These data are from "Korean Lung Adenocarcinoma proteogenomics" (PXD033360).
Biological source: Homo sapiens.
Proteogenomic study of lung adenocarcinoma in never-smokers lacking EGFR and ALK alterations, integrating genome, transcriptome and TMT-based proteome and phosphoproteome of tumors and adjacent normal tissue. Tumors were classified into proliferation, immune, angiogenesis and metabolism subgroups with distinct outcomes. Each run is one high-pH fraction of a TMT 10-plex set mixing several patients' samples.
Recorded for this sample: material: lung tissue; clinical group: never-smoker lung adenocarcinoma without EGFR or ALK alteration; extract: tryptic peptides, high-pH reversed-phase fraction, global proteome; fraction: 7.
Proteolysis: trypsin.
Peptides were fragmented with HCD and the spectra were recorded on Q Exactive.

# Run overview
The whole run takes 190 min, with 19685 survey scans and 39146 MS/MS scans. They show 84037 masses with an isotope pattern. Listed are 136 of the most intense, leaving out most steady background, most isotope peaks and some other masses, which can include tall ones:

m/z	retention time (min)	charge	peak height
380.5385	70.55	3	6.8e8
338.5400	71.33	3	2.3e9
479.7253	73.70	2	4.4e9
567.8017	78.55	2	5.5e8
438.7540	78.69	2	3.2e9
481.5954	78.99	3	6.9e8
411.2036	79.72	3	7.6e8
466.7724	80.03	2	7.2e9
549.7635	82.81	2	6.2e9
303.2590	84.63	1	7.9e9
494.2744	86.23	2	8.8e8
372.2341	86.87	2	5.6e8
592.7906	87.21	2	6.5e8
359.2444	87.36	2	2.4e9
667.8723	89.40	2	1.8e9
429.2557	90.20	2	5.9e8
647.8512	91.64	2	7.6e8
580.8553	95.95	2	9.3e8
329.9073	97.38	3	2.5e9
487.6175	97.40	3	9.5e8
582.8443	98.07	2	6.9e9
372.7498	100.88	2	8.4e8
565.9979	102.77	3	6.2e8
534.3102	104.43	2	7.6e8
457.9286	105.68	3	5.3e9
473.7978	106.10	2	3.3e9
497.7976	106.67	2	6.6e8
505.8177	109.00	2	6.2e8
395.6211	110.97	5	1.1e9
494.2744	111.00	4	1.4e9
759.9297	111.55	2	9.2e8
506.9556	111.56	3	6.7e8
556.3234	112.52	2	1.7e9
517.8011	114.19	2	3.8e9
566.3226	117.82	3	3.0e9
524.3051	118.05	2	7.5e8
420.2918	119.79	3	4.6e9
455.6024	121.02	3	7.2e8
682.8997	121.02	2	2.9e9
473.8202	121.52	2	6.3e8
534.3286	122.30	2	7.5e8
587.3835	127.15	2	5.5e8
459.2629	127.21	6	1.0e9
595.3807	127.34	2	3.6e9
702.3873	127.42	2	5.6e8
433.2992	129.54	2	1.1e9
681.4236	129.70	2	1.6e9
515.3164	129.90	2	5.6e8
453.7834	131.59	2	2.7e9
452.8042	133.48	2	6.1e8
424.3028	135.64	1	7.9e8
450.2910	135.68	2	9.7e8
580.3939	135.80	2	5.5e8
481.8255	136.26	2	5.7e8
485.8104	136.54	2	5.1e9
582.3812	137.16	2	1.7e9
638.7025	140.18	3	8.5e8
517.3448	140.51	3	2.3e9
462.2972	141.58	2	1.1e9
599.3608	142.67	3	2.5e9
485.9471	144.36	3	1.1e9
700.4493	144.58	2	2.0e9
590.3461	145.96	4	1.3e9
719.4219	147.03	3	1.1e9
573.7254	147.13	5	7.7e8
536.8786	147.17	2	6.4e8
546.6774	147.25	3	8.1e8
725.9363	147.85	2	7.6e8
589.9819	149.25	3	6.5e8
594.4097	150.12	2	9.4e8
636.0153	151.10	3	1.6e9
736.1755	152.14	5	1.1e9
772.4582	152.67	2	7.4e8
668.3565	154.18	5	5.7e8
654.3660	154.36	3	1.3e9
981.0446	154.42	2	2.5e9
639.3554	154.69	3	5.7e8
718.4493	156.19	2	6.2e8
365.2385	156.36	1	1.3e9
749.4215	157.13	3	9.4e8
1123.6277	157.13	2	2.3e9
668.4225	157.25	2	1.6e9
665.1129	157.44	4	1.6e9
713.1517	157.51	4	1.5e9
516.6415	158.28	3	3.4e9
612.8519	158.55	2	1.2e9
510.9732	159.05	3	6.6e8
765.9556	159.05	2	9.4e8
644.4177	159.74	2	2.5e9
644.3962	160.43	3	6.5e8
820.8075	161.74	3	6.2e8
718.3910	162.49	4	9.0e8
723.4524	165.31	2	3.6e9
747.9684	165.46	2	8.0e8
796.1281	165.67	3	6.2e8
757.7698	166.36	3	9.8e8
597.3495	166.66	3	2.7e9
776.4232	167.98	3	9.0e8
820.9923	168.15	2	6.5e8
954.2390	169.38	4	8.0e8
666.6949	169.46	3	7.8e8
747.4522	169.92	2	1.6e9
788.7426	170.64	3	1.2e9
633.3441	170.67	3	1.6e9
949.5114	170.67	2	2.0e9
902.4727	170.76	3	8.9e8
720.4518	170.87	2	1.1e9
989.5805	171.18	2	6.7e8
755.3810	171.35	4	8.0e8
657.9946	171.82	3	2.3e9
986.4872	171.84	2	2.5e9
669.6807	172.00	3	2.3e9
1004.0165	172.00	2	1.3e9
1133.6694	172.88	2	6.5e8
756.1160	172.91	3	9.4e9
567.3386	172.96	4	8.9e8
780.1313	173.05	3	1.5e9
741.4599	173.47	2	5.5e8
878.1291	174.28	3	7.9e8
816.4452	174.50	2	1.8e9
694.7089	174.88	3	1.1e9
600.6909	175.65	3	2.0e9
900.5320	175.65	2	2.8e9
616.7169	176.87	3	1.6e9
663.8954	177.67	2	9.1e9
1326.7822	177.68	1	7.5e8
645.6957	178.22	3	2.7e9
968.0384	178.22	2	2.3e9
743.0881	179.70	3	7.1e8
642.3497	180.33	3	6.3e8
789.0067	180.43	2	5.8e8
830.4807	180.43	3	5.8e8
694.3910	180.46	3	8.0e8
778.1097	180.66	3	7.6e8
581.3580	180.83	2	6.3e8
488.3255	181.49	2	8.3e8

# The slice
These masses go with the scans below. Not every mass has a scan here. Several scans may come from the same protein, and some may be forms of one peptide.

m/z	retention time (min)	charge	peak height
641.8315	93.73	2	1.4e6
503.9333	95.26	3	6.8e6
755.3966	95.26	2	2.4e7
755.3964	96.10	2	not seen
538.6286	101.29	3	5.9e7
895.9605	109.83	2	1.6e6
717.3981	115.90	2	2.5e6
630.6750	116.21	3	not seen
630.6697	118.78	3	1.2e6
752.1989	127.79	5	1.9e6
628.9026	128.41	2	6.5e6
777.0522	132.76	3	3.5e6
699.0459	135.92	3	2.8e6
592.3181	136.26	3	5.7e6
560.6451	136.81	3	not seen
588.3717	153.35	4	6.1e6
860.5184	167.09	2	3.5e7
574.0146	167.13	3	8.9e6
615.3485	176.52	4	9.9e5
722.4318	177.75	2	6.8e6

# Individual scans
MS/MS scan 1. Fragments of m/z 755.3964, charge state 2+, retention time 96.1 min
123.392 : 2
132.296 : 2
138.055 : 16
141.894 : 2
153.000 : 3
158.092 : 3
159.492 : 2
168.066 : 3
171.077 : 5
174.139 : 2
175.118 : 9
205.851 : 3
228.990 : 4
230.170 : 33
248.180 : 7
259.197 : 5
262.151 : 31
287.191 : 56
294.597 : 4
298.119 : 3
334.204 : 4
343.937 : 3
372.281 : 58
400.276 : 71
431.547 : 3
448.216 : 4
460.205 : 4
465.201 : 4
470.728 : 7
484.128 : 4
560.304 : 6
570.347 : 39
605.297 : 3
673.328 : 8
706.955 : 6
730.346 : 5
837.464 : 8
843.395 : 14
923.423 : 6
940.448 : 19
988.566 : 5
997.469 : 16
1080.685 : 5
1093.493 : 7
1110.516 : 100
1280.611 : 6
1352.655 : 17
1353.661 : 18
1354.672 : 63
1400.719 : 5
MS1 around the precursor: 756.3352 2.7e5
Peaks accounted for:
175.12,y(1) +R
262.15,y(2) +S
448.22,y(4) +GE
673.33,y(6) +PQ
730.35,y(7) +G
843.40,y(8) +P[+15.9949]
940.45,y(9) +P
470.73,y(9)(2+)
997.47,y(10) +G
1110.52,y(11) +P[+15.9949]
287.19,b(1) +[+229.1629]-G
400.28,b(2) +L
570.35,b(4) +P[+15.9949]G
837.46,b(7) +PP[+15.9949]G
158.09,y(1)-17
923.42,y(9)-17
1093.49,y(11)-17
259.20,a(1)
372.28,a(2)
171.08,internal-P[+15.9949]G
230.17,whole tag
Hits:
1. [+229.1629]-GLP[+15.9949]GPP[+15.9949]GPQGESR - medium
Source protein: Collagen alpha-1(XII) chain (COL12A1, Q99715), if the peptide is right

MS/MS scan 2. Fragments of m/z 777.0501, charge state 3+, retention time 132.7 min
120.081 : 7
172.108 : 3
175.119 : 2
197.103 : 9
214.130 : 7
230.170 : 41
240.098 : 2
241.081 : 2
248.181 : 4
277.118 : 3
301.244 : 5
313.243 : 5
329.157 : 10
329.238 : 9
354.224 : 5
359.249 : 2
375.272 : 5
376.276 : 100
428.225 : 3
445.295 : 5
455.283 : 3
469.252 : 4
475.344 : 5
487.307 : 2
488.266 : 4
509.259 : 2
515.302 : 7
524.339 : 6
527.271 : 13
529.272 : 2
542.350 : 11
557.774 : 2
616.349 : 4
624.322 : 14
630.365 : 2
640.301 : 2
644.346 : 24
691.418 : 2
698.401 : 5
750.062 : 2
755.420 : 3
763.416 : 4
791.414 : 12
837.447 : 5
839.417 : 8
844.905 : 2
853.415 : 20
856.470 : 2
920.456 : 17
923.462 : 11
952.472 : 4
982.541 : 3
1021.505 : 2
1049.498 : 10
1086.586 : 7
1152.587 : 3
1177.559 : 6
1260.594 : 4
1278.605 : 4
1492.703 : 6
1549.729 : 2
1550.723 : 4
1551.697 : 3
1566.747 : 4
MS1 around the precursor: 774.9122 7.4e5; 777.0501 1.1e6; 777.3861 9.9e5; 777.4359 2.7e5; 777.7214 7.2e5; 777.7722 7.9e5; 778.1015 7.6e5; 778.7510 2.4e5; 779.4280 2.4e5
Peaks accounted for:
376.28,y(1) +K[+229.1629]
527.27,y(2) +C[+47.9847]
624.32,y(3) +P
837.45,y(5) +GR
952.47,y(6) +D
1152.59,y(8) +TV
329.24,b(1) +[+229.1629]-V
515.30,b(3) +GE
644.35,b(4) +E
791.41,b(5) +F
920.46,b(6) +E
1049.50,b(7) +E
1177.56,b(8) +Q
1278.61,b(9) +T
1492.70,b(11) +VD
1549.73,b(12) +G
853.42,b(13)(2+) +R
359.25,y(1)-17
509.26,y(2)-18
1260.59,b(9)-18
844.91,b(13)-17(2+)
301.24,a(1)
487.31,a(3)
616.35,a(4)
763.42,a(5)
1021.51,a(7)
214.13,internal-GR
277.12,internal-EF
329.16,internal-DGR
428.23,internal-VDGR
120.08,imm(F)
230.17,whole tag
Hits:
1. [+229.1629]-VGEEFEEQTVDGRPC[+47.9847]K[+229.1629] - fairly high
Source protein: Cellular retinoic acid-binding protein 2 (CRABP2, P29373)

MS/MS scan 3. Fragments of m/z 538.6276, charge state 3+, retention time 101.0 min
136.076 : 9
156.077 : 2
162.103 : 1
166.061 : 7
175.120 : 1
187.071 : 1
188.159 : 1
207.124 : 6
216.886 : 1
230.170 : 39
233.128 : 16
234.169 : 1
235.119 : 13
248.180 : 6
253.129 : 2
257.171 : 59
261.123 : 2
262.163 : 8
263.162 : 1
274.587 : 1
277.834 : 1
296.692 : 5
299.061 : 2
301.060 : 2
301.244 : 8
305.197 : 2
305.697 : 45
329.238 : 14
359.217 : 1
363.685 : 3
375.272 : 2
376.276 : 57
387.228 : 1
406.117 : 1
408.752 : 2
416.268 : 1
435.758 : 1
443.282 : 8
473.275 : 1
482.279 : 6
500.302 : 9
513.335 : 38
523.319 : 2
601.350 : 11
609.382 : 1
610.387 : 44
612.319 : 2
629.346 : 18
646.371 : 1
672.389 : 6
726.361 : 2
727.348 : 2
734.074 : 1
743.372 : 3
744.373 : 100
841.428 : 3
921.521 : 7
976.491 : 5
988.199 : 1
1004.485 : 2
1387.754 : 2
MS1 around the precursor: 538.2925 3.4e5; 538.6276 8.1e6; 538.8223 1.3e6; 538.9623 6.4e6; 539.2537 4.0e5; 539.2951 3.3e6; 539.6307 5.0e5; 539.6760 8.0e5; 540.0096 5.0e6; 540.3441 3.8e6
Peaks accounted for:
376.28,y(1) +K[+229.1629]
513.34,y(2) +H
257.17,y(2)(2+)
610.39,y(3) +P
305.70,y(3)(2+)
387.23,y(4)(2+) +Y
435.76,y(5)(2+) +P
329.24,b(1) +[+229.1629]-V
443.28,b(2) +N
500.30,b(3) +G
629.35,b(4) +E
744.37,b(5) +D
841.43,b(6) +P
1004.49,b(7) +Y
612.32,b(4)-17
726.36,b(5)-18
727.35,b(5)-17
301.24,a(1)
601.35,a(4)
976.49,a(7)
187.07,internal-GE
207.12,internal-PH-28
233.13,internal-PY-28
235.12,internal-PH
261.12,internal-PY
136.08,imm(Y)
230.17,whole tag
Hits:
1. [+229.1629]-VNGEDPYPHK[+229.1629] - high
Source protein: Lysine--tRNA ligase (KARS1, Q15046)

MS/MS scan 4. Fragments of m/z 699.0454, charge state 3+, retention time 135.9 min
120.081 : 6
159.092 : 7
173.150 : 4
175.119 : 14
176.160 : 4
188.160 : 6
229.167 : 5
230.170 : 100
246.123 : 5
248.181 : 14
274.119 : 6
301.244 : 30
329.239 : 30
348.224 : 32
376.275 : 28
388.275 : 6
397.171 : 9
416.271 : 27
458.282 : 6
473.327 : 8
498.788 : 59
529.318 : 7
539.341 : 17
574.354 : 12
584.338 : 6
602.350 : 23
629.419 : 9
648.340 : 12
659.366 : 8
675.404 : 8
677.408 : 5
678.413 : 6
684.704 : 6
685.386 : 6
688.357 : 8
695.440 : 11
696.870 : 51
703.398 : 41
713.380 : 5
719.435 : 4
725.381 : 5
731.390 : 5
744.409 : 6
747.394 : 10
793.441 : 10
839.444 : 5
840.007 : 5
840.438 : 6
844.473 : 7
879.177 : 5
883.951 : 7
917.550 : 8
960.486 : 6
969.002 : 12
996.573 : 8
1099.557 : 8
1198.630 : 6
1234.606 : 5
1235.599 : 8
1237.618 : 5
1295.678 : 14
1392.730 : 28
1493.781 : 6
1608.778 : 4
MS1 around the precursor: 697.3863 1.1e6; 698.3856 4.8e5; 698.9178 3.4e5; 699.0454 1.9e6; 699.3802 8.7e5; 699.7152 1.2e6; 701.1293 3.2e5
Peaks accounted for:
376.28,y(1) +K[+229.1629]
539.34,y(2) +Y
695.44,y(3) +R
348.22,y(3)(2+)
996.57,y(6) +SVD
498.79,y(6)(2+)
1198.63,y(8) +SD
1295.68,y(9) +P
648.34,y(9)(2+)
1392.73,y(10) +P
696.87,y(10)(2+)
1493.78,y(11) +T
747.39,y(11)(2+)
840.44,y(12)(2+) +W
883.95,y(13)(2+) +S
329.24,b(1) +[+229.1629]-V
416.27,b(2) +S
602.35,b(3) +W
703.40,b(4) +T
1099.56,b(8)
678.41,y(3)-17
793.44,y(4)-17
688.36,y(10)-17(2+)
584.34,b(3)-18
685.39,b(4)-18
301.24,a(1)
388.28,a(2)
574.35,a(3)
675.40,a(4)
246.12,internal-SW-28
274.12,internal-SW
397.17,internal-PPSD
159.09,imm(W)
230.17,whole tag
Hits:
1. [+229.1629]-VSWTPPSDSVDRYK[+229.1629] - high
Source protein: Collagen alpha-1(XII) chain (COL12A1, Q99715)

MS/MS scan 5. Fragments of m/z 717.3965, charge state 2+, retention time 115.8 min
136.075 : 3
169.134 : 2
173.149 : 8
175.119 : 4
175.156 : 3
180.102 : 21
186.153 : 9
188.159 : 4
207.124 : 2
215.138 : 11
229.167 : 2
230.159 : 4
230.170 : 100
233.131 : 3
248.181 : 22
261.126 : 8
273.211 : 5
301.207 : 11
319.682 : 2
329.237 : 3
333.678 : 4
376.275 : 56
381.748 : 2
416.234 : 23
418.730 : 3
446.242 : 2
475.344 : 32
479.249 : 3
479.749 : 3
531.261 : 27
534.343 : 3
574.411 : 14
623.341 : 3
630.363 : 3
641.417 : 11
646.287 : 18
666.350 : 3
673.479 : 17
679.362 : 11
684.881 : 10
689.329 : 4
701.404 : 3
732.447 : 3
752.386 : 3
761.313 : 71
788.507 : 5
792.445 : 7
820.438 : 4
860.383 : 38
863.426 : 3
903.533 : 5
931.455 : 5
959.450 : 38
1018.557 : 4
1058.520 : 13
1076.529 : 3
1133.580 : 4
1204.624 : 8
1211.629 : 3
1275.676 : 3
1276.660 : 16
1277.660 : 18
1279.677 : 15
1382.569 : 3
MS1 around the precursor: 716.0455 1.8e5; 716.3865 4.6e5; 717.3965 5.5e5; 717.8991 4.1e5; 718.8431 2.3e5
Peaks accounted for:
376.28,y(1) +K[+229.1629]
475.34,y(2) +V
574.41,y(3) +V
673.48,y(4) +V
788.51,y(5) +D
903.53,y(6) +D
1018.56,y(7) +D
1133.58,y(8) +D
301.21,b(1) +[+229.1629]-A
416.23,b(2) +D
531.26,b(3) +D
646.29,b(4) +D
761.31,b(5) +D
860.38,b(6) +V
959.45,b(7) +V
1058.52,b(8) +V
273.21,a(1)
931.46,a(7)
230.17,whole tag
Hits:
1. [+229.1629]-ADDDDVVVK[+229.1629] - high
Source protein: Talin-2 (TLN2, Q9Y4G6)

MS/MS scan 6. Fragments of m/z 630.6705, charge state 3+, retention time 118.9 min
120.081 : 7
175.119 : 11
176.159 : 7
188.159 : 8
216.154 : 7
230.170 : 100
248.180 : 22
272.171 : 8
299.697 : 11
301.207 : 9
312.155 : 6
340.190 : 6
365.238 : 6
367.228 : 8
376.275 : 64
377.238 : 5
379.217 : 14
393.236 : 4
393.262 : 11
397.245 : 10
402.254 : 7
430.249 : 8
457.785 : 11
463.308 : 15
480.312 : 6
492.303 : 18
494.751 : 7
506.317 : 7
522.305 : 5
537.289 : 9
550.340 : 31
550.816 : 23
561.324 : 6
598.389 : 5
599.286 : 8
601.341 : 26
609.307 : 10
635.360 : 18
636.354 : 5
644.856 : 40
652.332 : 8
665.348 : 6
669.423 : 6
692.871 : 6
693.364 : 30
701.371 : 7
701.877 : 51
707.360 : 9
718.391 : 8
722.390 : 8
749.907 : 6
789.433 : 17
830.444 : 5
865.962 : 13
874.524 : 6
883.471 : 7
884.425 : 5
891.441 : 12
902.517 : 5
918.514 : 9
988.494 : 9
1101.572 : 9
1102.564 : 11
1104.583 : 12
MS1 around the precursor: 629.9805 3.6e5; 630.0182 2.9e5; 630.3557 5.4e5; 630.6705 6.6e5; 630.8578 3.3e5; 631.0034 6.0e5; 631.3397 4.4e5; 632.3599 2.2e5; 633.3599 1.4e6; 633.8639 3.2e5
Peaks accounted for:
175.12,y(1) +R
537.29,y(4) +PHQ
665.35,y(5) +Q
891.44,y(7) +PE
988.49,y(8) +P
494.75,y(8)(2+)
1101.57,y(9) +I
393.24,b(1) +[+229.1629]-Y
506.32,b(2) +L
635.36,b(3) +E
789.43,b(5) +PG
902.52,b(6) +I
365.24,a(1)
874.52,a(6)
230.17,whole tag
Hits:
1. [+229.1629]-YLEPGIPPEQPHQR - fairly high
Source protein: Epidermal growth factor receptor kinase substrate 8-like protein 3 (EPS8L3, Q8TE67)

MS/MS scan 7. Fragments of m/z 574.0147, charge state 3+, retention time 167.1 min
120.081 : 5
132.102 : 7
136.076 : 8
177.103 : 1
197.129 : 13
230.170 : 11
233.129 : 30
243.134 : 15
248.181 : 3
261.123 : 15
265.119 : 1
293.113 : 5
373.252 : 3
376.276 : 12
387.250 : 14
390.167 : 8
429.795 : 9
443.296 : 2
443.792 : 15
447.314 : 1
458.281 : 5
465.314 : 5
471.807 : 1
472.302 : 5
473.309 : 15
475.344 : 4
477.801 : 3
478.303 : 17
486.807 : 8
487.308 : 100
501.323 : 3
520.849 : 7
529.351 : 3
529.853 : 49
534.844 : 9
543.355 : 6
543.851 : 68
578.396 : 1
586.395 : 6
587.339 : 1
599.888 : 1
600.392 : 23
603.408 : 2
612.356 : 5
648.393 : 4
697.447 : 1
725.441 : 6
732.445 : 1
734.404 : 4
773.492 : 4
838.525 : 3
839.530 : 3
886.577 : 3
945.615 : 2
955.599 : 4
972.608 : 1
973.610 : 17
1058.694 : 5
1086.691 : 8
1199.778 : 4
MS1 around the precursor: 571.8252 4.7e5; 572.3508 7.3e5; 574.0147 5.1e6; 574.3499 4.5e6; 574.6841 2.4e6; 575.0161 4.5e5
Peaks accounted for:
132.10,y(1) +I
773.49,b(3) +[+229.1629]-K[+229.1629]GE
387.25,b(3)(2+)
886.58,b(4) +L
443.79,b(4)(2+)
973.61,b(5) +S
487.31,b(5)(2+)
1086.69,b(6) +I
543.85,b(6)(2+)
1199.78,b(7) +I
600.39,b(7)(2+)
243.13,y(2)-18
955.60,b(5)-18
478.30,b(5)-18(2+)
534.84,b(6)-18(2+)
945.62,a(5)
1058.69,a(6)
233.13,internal-PY-28
261.12,internal-PY
265.12,internal-YE-28
293.11,internal-YE
390.17,internal-PYE
136.08,imm(Y)
230.17,whole tag
Hits:
1. [+229.1629]-K[+229.1629]GELSIIPYEI - high
Source protein: Lysine--tRNA ligase (KARS1, Q15046)

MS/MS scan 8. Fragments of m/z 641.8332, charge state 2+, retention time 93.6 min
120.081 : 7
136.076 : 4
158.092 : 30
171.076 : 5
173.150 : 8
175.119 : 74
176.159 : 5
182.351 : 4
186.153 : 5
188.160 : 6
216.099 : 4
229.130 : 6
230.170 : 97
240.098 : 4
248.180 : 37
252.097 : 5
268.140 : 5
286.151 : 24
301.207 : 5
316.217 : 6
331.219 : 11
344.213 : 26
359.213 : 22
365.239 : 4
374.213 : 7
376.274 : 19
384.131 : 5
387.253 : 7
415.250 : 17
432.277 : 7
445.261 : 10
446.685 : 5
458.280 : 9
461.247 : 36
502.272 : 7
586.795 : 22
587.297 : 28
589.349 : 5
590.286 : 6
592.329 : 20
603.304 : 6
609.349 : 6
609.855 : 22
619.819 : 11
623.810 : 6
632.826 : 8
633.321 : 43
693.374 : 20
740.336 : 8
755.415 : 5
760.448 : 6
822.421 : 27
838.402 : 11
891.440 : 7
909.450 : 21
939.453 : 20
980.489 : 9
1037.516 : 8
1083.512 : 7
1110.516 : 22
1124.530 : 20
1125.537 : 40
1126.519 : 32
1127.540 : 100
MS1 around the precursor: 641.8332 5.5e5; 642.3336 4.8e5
Peaks accounted for:
175.12,y(1) +R
374.21,y(4) +AGA
461.25,y(5) +S
590.29,y(6) +E
838.40,y(8) +FT
939.45,y(9) +T
344.21,b(1) +[+229.1629]-N
445.26,b(2) +T
592.33,b(3) +F
693.37,b(4) +T
822.42,b(5) +E
909.45,b(6) +S
980.49,b(7) +A
1037.52,b(8) +G
158.09,y(1)-17
229.13,y(2)-17
286.15,y(3)-17
891.44,b(6)-18
316.22,a(1)
632.83,precursor-18(2+)
633.32,precursor-17(2+)
216.10,internal-SAG
120.08,imm(F)
230.17,whole tag
Hits:
1. [+229.1629]-NTFTESAGAR - high
Source protein: Collagen alpha-1(XII) chain (COL12A1, Q99715)

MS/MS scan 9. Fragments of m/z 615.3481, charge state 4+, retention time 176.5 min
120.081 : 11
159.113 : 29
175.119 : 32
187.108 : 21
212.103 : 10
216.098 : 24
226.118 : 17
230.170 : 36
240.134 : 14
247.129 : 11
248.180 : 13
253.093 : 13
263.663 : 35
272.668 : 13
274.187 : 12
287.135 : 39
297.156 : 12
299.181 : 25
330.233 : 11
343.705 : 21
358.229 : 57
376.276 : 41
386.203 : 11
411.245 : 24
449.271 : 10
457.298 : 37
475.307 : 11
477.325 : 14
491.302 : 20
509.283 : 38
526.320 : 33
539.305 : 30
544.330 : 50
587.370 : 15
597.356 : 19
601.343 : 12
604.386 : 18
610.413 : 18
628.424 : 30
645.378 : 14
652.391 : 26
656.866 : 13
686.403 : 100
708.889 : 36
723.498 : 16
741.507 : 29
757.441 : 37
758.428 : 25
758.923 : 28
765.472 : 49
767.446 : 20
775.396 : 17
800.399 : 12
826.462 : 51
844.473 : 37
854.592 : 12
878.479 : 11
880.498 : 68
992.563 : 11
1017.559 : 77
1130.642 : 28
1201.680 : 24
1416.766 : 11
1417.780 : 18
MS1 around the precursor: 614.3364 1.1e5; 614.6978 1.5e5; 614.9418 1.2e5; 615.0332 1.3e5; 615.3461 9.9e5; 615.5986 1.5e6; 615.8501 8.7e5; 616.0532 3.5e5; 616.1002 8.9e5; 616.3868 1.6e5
Peaks accounted for:
175.12,y(1) +R
274.19,y(2) +V
411.25,y(3) +H
539.31,y(4) +Q
652.39,y(5) +L
765.47,y(6) +L
880.50,y(7) +D
1017.56,y(8) +H
509.28,y(8)(2+)
1130.64,y(9) +L
1201.68,y(10) +A
601.34,y(10)(2+)
1416.77,y(12) +SQ
708.89,y(12)(2+)
758.43,y(13)(2+) +V
358.23,b(1) +[+229.1629]-Q
457.30,b(2) +V
544.33,b(3) +S
686.40,b(5) +AA
757.44,b(6) +A
844.47,b(7) +S
656.87,y(11)-17(2+)
878.48,y(16)-17(2+)
526.32,b(3)-18
597.36,b(4)-18
826.46,b(7)-18
330.23,a(1)
159.11,internal-VS-28
187.11,internal-VS
216.10,internal-SQ
253.09,internal-HD
287.14,internal-SQA
386.20,internal-VSQA
230.17,whole tag
758.92,y(13)(2+)+i
1417.78,y(12)+i
Hits:
1. [+229.1629]-QVSAAASVVSQALHDLLQHVR - high
Source protein: Talin-2 (TLN2, Q9Y4G6)

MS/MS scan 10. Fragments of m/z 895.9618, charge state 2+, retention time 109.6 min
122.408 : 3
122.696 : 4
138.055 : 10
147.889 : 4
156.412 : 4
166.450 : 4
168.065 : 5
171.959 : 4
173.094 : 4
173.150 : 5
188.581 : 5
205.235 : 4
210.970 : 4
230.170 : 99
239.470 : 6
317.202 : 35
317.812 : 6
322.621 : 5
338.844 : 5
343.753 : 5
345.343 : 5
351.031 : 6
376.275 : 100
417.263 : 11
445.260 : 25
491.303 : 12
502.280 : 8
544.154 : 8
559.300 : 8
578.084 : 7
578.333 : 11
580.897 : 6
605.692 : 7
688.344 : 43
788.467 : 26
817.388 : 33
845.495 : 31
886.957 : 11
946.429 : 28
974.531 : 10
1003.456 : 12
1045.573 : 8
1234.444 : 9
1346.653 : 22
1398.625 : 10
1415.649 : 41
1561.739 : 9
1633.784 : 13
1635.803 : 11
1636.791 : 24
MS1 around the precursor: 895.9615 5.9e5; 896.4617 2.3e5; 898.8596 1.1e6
Peaks accounted for:
376.28,y(1) +K[+229.1629]
491.30,y(2) +D
578.33,y(3) +S
788.47,y(5) +PL
845.50,y(6) +G
974.53,y(7) +E
1346.65,y(11)
317.20,b(1) +[+229.1629]-S
445.26,b(2) +Q
502.28,b(3) +G
559.30,b(4) +G
688.34,b(5) +E
817.39,b(6) +E
946.43,b(7) +E
1003.46,b(8) +G
1415.65,b(12)
1398.63,b(12)-17
417.26,a(2)
886.96,precursor-18(2+)
230.17,whole tag
Hits:
1. [+229.1629]-SQGGEEEGPLSDK[+229.1629] - high
Source protein: Repressor of RNA polymerase III transcription MAF1 homolog (MAF1, Q9H063)

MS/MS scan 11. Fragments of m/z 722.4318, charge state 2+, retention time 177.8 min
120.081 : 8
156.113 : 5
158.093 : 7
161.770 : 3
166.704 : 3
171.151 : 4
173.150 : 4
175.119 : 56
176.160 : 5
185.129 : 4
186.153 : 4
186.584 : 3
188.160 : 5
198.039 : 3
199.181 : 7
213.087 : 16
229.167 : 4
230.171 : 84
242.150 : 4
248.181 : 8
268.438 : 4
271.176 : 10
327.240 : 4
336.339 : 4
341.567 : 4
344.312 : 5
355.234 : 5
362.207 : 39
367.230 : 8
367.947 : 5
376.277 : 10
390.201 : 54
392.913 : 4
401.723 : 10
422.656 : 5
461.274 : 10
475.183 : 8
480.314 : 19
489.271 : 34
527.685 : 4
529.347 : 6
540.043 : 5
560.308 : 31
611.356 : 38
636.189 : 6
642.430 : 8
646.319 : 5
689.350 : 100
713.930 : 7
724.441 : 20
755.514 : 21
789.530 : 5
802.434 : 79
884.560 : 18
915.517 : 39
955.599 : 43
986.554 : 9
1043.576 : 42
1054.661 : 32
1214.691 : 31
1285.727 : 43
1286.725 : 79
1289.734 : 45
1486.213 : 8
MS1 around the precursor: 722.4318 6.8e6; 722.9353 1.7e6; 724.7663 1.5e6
Peaks accounted for:
175.12,y(1) +R
529.35,y(5)
642.43,y(6) +I
755.51,y(7) +I
884.56,y(8) +E
955.60,y(9) +A
1054.66,y(10) +V
390.20,b(1) +[+229.1629]-C[+57.0215]
489.27,b(2) +V
560.31,b(3) +A
689.35,b(4) +E
802.43,b(5) +I
915.52,b(6) +I
986.55,b(7) +A
1043.58,b(8) +G
158.09,y(1)-17
271.18,y(2)-17
362.21,a(1)
461.27,a(2)
185.13,internal-IA
242.15,internal-IAG
355.23,internal-IIAG
230.17,whole tag
Hits:
1. [+229.1629]-C[+57.0215]VAEIIAGLIR - high
Source protein: Proteasome activator complex subunit 4 (PSME4, Q14997)

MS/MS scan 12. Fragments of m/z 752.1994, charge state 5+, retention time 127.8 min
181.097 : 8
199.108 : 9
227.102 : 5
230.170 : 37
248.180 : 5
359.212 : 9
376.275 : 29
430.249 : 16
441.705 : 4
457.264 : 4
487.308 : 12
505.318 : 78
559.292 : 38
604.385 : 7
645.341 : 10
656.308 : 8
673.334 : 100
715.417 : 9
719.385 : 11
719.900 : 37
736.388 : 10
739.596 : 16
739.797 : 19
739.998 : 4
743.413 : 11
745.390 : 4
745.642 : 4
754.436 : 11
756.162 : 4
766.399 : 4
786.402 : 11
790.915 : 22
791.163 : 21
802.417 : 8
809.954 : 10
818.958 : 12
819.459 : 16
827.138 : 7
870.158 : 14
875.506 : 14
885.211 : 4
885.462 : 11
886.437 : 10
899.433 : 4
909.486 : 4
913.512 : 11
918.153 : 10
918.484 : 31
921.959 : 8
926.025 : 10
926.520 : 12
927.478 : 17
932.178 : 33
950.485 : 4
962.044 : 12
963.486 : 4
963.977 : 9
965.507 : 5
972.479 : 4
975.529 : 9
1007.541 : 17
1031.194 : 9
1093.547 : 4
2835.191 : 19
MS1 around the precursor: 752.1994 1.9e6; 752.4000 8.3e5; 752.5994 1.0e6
Peaks accounted for:
376.28,y(1) +K[+229.1629]
505.32,y(2) +E
604.39,y(3) +V
359.21,b(1) +[+229.1629]-E
430.25,b(2) +A
559.29,b(3) +E
673.33,b(4) +N
899.43,b(6) +PE
786.40,b(10)(2+)
886.44,b(12)(2+) +EA
921.96,b(13)(2+) +A
972.48,b(14)(2+) +T
1093.55,b(16)(2+) +LE
927.48,b(21)(3+)
487.31,y(2)-18
715.42,y(4)-18
913.51,y(6)-64
656.31,b(4)-17
963.49,b(14)-18(2+)
963.98,b(14)-17(2+)
645.34,a(4)
199.11,internal-PE-28
227.10,internal-PE
745.39,internal-EEK[+229.1629]E
230.17,whole tag
Hits:
1. [+229.1629]-EAENPEGEEK[+229.1629]EAATLEVERPLPM[+15.9949]EVEK[+229.1629] - fairly high
Source protein: Hepatoma-derived growth factor (HDGF, P51858)

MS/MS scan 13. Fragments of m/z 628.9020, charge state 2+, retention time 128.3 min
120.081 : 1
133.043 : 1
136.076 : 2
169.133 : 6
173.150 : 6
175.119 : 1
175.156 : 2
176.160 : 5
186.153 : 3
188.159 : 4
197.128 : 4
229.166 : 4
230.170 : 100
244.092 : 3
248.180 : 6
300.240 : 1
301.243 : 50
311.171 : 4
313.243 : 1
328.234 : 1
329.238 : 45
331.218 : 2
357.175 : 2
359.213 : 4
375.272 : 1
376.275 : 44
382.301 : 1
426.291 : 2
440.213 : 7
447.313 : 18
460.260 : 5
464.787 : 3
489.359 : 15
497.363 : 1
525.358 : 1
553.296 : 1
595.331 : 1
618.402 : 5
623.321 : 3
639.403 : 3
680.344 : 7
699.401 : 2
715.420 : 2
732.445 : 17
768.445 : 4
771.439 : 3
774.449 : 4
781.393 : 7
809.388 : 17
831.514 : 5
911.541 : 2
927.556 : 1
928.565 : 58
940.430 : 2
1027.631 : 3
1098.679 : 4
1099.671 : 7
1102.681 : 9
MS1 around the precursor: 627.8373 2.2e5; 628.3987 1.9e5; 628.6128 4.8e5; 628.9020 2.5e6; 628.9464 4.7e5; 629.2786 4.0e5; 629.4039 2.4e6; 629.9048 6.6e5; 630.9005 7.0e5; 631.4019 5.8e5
Peaks accounted for:
376.28,y(1) +K[+229.1629]
489.36,y(2) +L
618.40,y(3) +E
732.45,y(4) +N
831.51,y(5) +V
928.57,y(6) +P
464.79,y(6)(2+)
329.24,b(1) +[+229.1629]-V
426.29,b(2) +P
525.36,b(3) +V
639.40,b(4) +N
768.45,b(5) +E
715.42,y(4)-17
911.54,y(6)-17
301.24,a(1)
497.36,a(3)
169.13,internal-PV-28
197.13,internal-PV
244.09,internal-NE
311.17,internal-PVN
357.18,internal-NEL
440.21,internal-PVNE
553.30,internal-PVNEL
230.17,whole tag
Hits:
1. [+229.1629]-VPVNELK[+229.1629] - high
Source protein: Large ribosomal subunit protein bL19m (MRPL19, P49406)

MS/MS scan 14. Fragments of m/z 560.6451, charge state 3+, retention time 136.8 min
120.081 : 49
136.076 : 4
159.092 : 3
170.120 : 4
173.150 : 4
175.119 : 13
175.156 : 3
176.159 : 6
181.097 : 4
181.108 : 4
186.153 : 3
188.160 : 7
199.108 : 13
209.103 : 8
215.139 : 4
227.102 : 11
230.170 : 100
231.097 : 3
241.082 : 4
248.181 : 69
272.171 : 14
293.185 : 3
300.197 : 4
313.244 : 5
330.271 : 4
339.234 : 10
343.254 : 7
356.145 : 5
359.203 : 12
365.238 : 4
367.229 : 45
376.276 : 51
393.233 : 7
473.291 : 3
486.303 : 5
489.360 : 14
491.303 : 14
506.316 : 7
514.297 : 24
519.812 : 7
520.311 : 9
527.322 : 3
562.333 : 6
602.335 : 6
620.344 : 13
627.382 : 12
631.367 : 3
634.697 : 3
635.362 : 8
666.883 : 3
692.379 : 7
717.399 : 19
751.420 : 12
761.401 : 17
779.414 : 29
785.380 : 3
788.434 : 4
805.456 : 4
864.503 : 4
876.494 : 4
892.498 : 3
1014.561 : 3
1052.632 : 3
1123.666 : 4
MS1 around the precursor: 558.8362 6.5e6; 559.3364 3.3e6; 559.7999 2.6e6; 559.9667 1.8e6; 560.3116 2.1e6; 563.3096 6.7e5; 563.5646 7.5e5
Peaks accounted for:
376.28,y(1) +K[+229.1629]
491.30,y(2) +D
620.34,y(3) +E
717.40,y(4) +P
359.20,y(4)(2+)
788.43,y(5) +A
393.23,b(1) +[+229.1629]-Y
506.32,b(2) +L
635.36,b(3) +E
692.38,b(4) +G
779.41,b(5) +S
892.50,b(6) +I
473.29,y(2)-18
602.34,y(3)-18
761.40,b(5)-18
365.24,a(1)
751.42,a(5)
864.50,a(6)
136.08,imm(Y)
230.17,whole tag
Hits:
1. [+229.1629]-YLEGSIAPEDK[+229.1629] - high
Source protein: Peroxisomal ATPase PEX6 (PEX6, Q13608)

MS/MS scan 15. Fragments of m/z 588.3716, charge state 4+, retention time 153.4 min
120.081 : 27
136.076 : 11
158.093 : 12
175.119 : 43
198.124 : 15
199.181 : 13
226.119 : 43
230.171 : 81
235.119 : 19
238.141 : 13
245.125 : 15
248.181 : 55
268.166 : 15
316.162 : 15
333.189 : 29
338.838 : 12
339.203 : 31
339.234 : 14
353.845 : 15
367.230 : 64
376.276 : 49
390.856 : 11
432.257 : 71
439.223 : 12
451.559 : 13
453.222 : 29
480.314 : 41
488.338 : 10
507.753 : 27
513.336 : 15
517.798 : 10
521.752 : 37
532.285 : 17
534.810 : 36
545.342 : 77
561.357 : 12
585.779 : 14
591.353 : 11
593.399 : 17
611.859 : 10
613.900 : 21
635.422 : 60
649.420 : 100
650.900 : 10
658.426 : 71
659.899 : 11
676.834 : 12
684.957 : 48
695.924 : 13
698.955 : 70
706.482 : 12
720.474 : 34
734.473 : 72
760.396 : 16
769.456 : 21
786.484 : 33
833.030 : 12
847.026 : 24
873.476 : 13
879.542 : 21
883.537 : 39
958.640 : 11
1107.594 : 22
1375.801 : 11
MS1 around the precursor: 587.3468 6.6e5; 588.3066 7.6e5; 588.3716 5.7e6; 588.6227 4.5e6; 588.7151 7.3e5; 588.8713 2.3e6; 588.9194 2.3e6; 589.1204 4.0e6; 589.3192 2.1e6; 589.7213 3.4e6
Peaks accounted for:
175.12,y(1) +R
333.19,y(3) +AS
432.26,y(4) +V
545.34,y(5) +L
658.43,y(6) +L
786.48,y(7) +Q
883.54,y(8) +P
591.35,y(12)(2+)
1375.80,y(14) +PP
879.54,y(17)(2+) +LLR
367.23,b(1) +[+229.1629]-H
480.31,b(2) +L
593.40,b(3) +L
706.48,b(4) +L
488.34,b(6)(2+) +LR
613.90,b(9)(2+) +PPG
649.42,b(10)(2+) +A
698.96,b(11)(2+) +V
734.47,b(12)(2+) +A
847.03,b(14)(2+) +PQ
158.09,y(1)-17
245.13,y(2)-17
316.16,y(3)-17
769.46,y(7)-17
958.64,b(6)-17
339.23,a(1)
198.12,internal-PQ-28
226.12,internal-PQ
268.17,internal-VAP
339.20,internal-PQL
230.17,whole tag
Hits:
1. [+229.1629]-HLLLLRPPGAVAPQLLVASR - high
Source protein: BLOC-2 complex member HPS6 (HPS6, Q86YV9)

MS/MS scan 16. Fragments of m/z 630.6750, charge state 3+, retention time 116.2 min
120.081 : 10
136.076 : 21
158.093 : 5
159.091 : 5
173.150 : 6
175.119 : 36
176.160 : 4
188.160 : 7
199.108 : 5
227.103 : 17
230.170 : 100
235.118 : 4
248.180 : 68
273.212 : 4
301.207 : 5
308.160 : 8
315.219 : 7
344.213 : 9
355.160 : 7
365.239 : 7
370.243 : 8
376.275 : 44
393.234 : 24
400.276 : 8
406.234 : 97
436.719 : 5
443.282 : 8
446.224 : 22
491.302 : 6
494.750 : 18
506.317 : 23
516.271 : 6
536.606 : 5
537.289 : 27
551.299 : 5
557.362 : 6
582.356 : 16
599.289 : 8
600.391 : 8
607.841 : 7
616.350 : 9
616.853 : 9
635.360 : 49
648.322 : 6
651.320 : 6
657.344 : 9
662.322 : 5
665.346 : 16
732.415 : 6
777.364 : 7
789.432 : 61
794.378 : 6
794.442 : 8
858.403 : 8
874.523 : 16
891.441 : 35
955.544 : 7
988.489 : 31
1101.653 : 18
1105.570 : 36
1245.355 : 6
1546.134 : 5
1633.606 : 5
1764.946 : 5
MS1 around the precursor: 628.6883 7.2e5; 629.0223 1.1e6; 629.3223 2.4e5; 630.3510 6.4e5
The same precursor as scan 6, but 3 min earlier. Shared peaks include scan 6's b(3), b(5), y(1), y(4), y(5), y(7), y(8) and y(8)(2+).
Peaks accounted for:
175.12,y(1) +R
537.29,y(4) +PHQ
665.35,y(5) +Q
891.44,y(7) +PE
446.22,y(7)(2+)
988.49,y(8) +P
494.75,y(8)(2+)
393.23,b(1) +[+229.1629]-Y
506.32,b(2) +L
635.36,b(3) +E
732.42,b(4) +P
789.43,b(5) +G
158.09,y(1)-17
648.32,y(5)-17
777.36,y(6)-17
365.24,a(1)
355.16,internal-PEQ
136.08,imm(Y)
230.17,whole tag
Hits:
1. [+229.1629]-YLEPGIPPEQPHQR - high
Source protein: Epidermal growth factor receptor kinase substrate 8-like protein 3 (EPS8L3, Q8TE67)

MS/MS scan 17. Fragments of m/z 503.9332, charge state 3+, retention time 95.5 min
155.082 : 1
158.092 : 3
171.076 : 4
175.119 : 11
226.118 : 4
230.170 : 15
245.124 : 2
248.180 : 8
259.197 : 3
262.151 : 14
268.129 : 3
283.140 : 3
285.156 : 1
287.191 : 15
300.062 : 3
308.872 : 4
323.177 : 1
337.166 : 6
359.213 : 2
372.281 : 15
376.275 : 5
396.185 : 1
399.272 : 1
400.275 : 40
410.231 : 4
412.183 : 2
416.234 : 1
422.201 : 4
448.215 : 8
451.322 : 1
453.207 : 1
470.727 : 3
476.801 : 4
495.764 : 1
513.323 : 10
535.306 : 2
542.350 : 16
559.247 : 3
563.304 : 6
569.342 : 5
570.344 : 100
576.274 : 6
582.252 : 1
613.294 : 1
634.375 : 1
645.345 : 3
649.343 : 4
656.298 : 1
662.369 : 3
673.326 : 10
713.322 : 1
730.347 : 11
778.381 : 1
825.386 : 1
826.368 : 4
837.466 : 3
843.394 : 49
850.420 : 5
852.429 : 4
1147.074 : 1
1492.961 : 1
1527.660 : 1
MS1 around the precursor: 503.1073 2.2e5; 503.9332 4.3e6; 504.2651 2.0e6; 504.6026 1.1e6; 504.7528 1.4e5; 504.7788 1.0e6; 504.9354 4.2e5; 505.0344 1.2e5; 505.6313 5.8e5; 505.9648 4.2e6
Peaks accounted for:
175.12,y(1) +R
262.15,y(2) +S
448.22,y(4) +GE
576.27,y(5) +Q
673.33,y(6) +P
337.17,y(6)(2+)
730.35,y(7) +G
843.39,y(8) +P[+15.9949]
422.20,y(8)(2+)
470.73,y(9)(2+) +P
287.19,b(1) +[+229.1629]-G
400.28,b(2) +L
513.32,b(3) +P[+15.9949]
570.34,b(4) +G
837.47,b(7) +PP[+15.9949]G
158.09,y(1)-17
245.12,y(2)-17
559.25,y(5)-17
656.30,y(6)-17
713.32,y(7)-17
825.39,y(8)-18
826.37,y(8)-17
259.20,a(1)
372.28,a(2)
542.35,a(4)
155.08,internal-GP
171.08,internal-P[+15.9949]G
226.12,internal-PQ
268.13,internal-P[+15.9949]GP
283.14,internal-GPQ
396.19,internal-P[+15.9949]GPQ
412.18,internal-PQGE
453.21,internal-P[+15.9949]GPQG
582.25,internal-P[+15.9949]GPQGE
230.17,whole tag
Hits:
1. [+229.1629]-GLP[+15.9949]GPP[+15.9949]GPQGESR - fairly high
Source protein: Collagen alpha-1(XII) chain (COL12A1, Q99715)

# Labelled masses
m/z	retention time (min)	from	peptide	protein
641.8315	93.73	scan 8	[+229.1629]-NTFTESAGAR	COL12A1
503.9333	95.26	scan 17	[+229.1629]-GLP[+15.9949]GPP[+15.9949]GPQGESR	COL12A1
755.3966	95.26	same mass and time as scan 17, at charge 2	[+229.1629]-GLP[+15.9949]GPP[+15.9949]GPQGESR	COL12A1
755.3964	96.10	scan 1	[+229.1629]-GLP[+15.9949]GPP[+15.9949]GPQGESR (uncertain)	COL12A1, if the peptide is right
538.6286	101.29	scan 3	[+229.1629]-VNGEDPYPHK[+229.1629]	KARS1
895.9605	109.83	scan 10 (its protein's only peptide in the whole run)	[+229.1629]-SQGGEEEGPLSDK[+229.1629]	MAF1 (rests on one peptide)
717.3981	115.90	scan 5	[+229.1629]-ADDDDVVVK[+229.1629]	TLN2
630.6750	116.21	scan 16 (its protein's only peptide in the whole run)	[+229.1629]-YLEPGIPPEQPHQR	EPS8L3 (rests on one peptide)
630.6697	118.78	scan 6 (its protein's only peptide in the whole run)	[+229.1629]-YLEPGIPPEQPHQR	EPS8L3 (rests on one peptide)
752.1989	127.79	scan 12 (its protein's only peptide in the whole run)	[+229.1629]-EAENPEGEEK[+229.1629]EAATLEVERPLPM[+15.9949]EVEK[+229.1629]	HDGF (rests on one peptide)
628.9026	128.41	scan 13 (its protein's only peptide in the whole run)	[+229.1629]-VPVNELK[+229.1629]	MRPL19 (rests on one peptide)
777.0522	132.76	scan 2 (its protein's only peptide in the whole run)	[+229.1629]-VGEEFEEQTVDGRPC[+47.9847]K[+229.1629]	CRABP2 (rests on one peptide)
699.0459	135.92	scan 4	[+229.1629]-VSWTPPSDSVDRYK[+229.1629]	COL12A1
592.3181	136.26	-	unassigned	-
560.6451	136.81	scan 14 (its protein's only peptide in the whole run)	[+229.1629]-YLEGSIAPEDK[+229.1629]	PEX6 (rests on one peptide)
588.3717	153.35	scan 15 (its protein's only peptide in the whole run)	[+229.1629]-HLLLLRPPGAVAPQLLVASR	HPS6 (rests on one peptide)
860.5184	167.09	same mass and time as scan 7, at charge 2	[+229.1629]-K[+229.1629]GELSIIPYEI	KARS1
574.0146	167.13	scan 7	[+229.1629]-K[+229.1629]GELSIIPYEI	KARS1
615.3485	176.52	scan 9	[+229.1629]-QVSAAASVVSQALHDLLQHVR	TLN2
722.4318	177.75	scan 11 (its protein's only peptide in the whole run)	[+229.1629]-C[+57.0215]VAEIIAGLIR	PSME4 (rests on one peptide)

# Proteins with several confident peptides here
- Scans 3 and 7: 2 peptides of Lysine--tRNA ligase (KARS1, Q15046). These scans cover residues 89-98 and 193-203 of its 597 residues.
- Scans 4, 8 and 17: 3 peptides of Collagen alpha-1(XII) chain (COL12A1, Q99715). These scans cover residues 229-238, 1403-1416 and 2998-3010 of its 3063 residues. Scan 1 may belong here too.
- Scans 5 and 9: 2 peptides of Talin-2 (TLN2, Q9Y4G6). These scans cover residues 769-789 and 2483-2491 of its 2542 residues.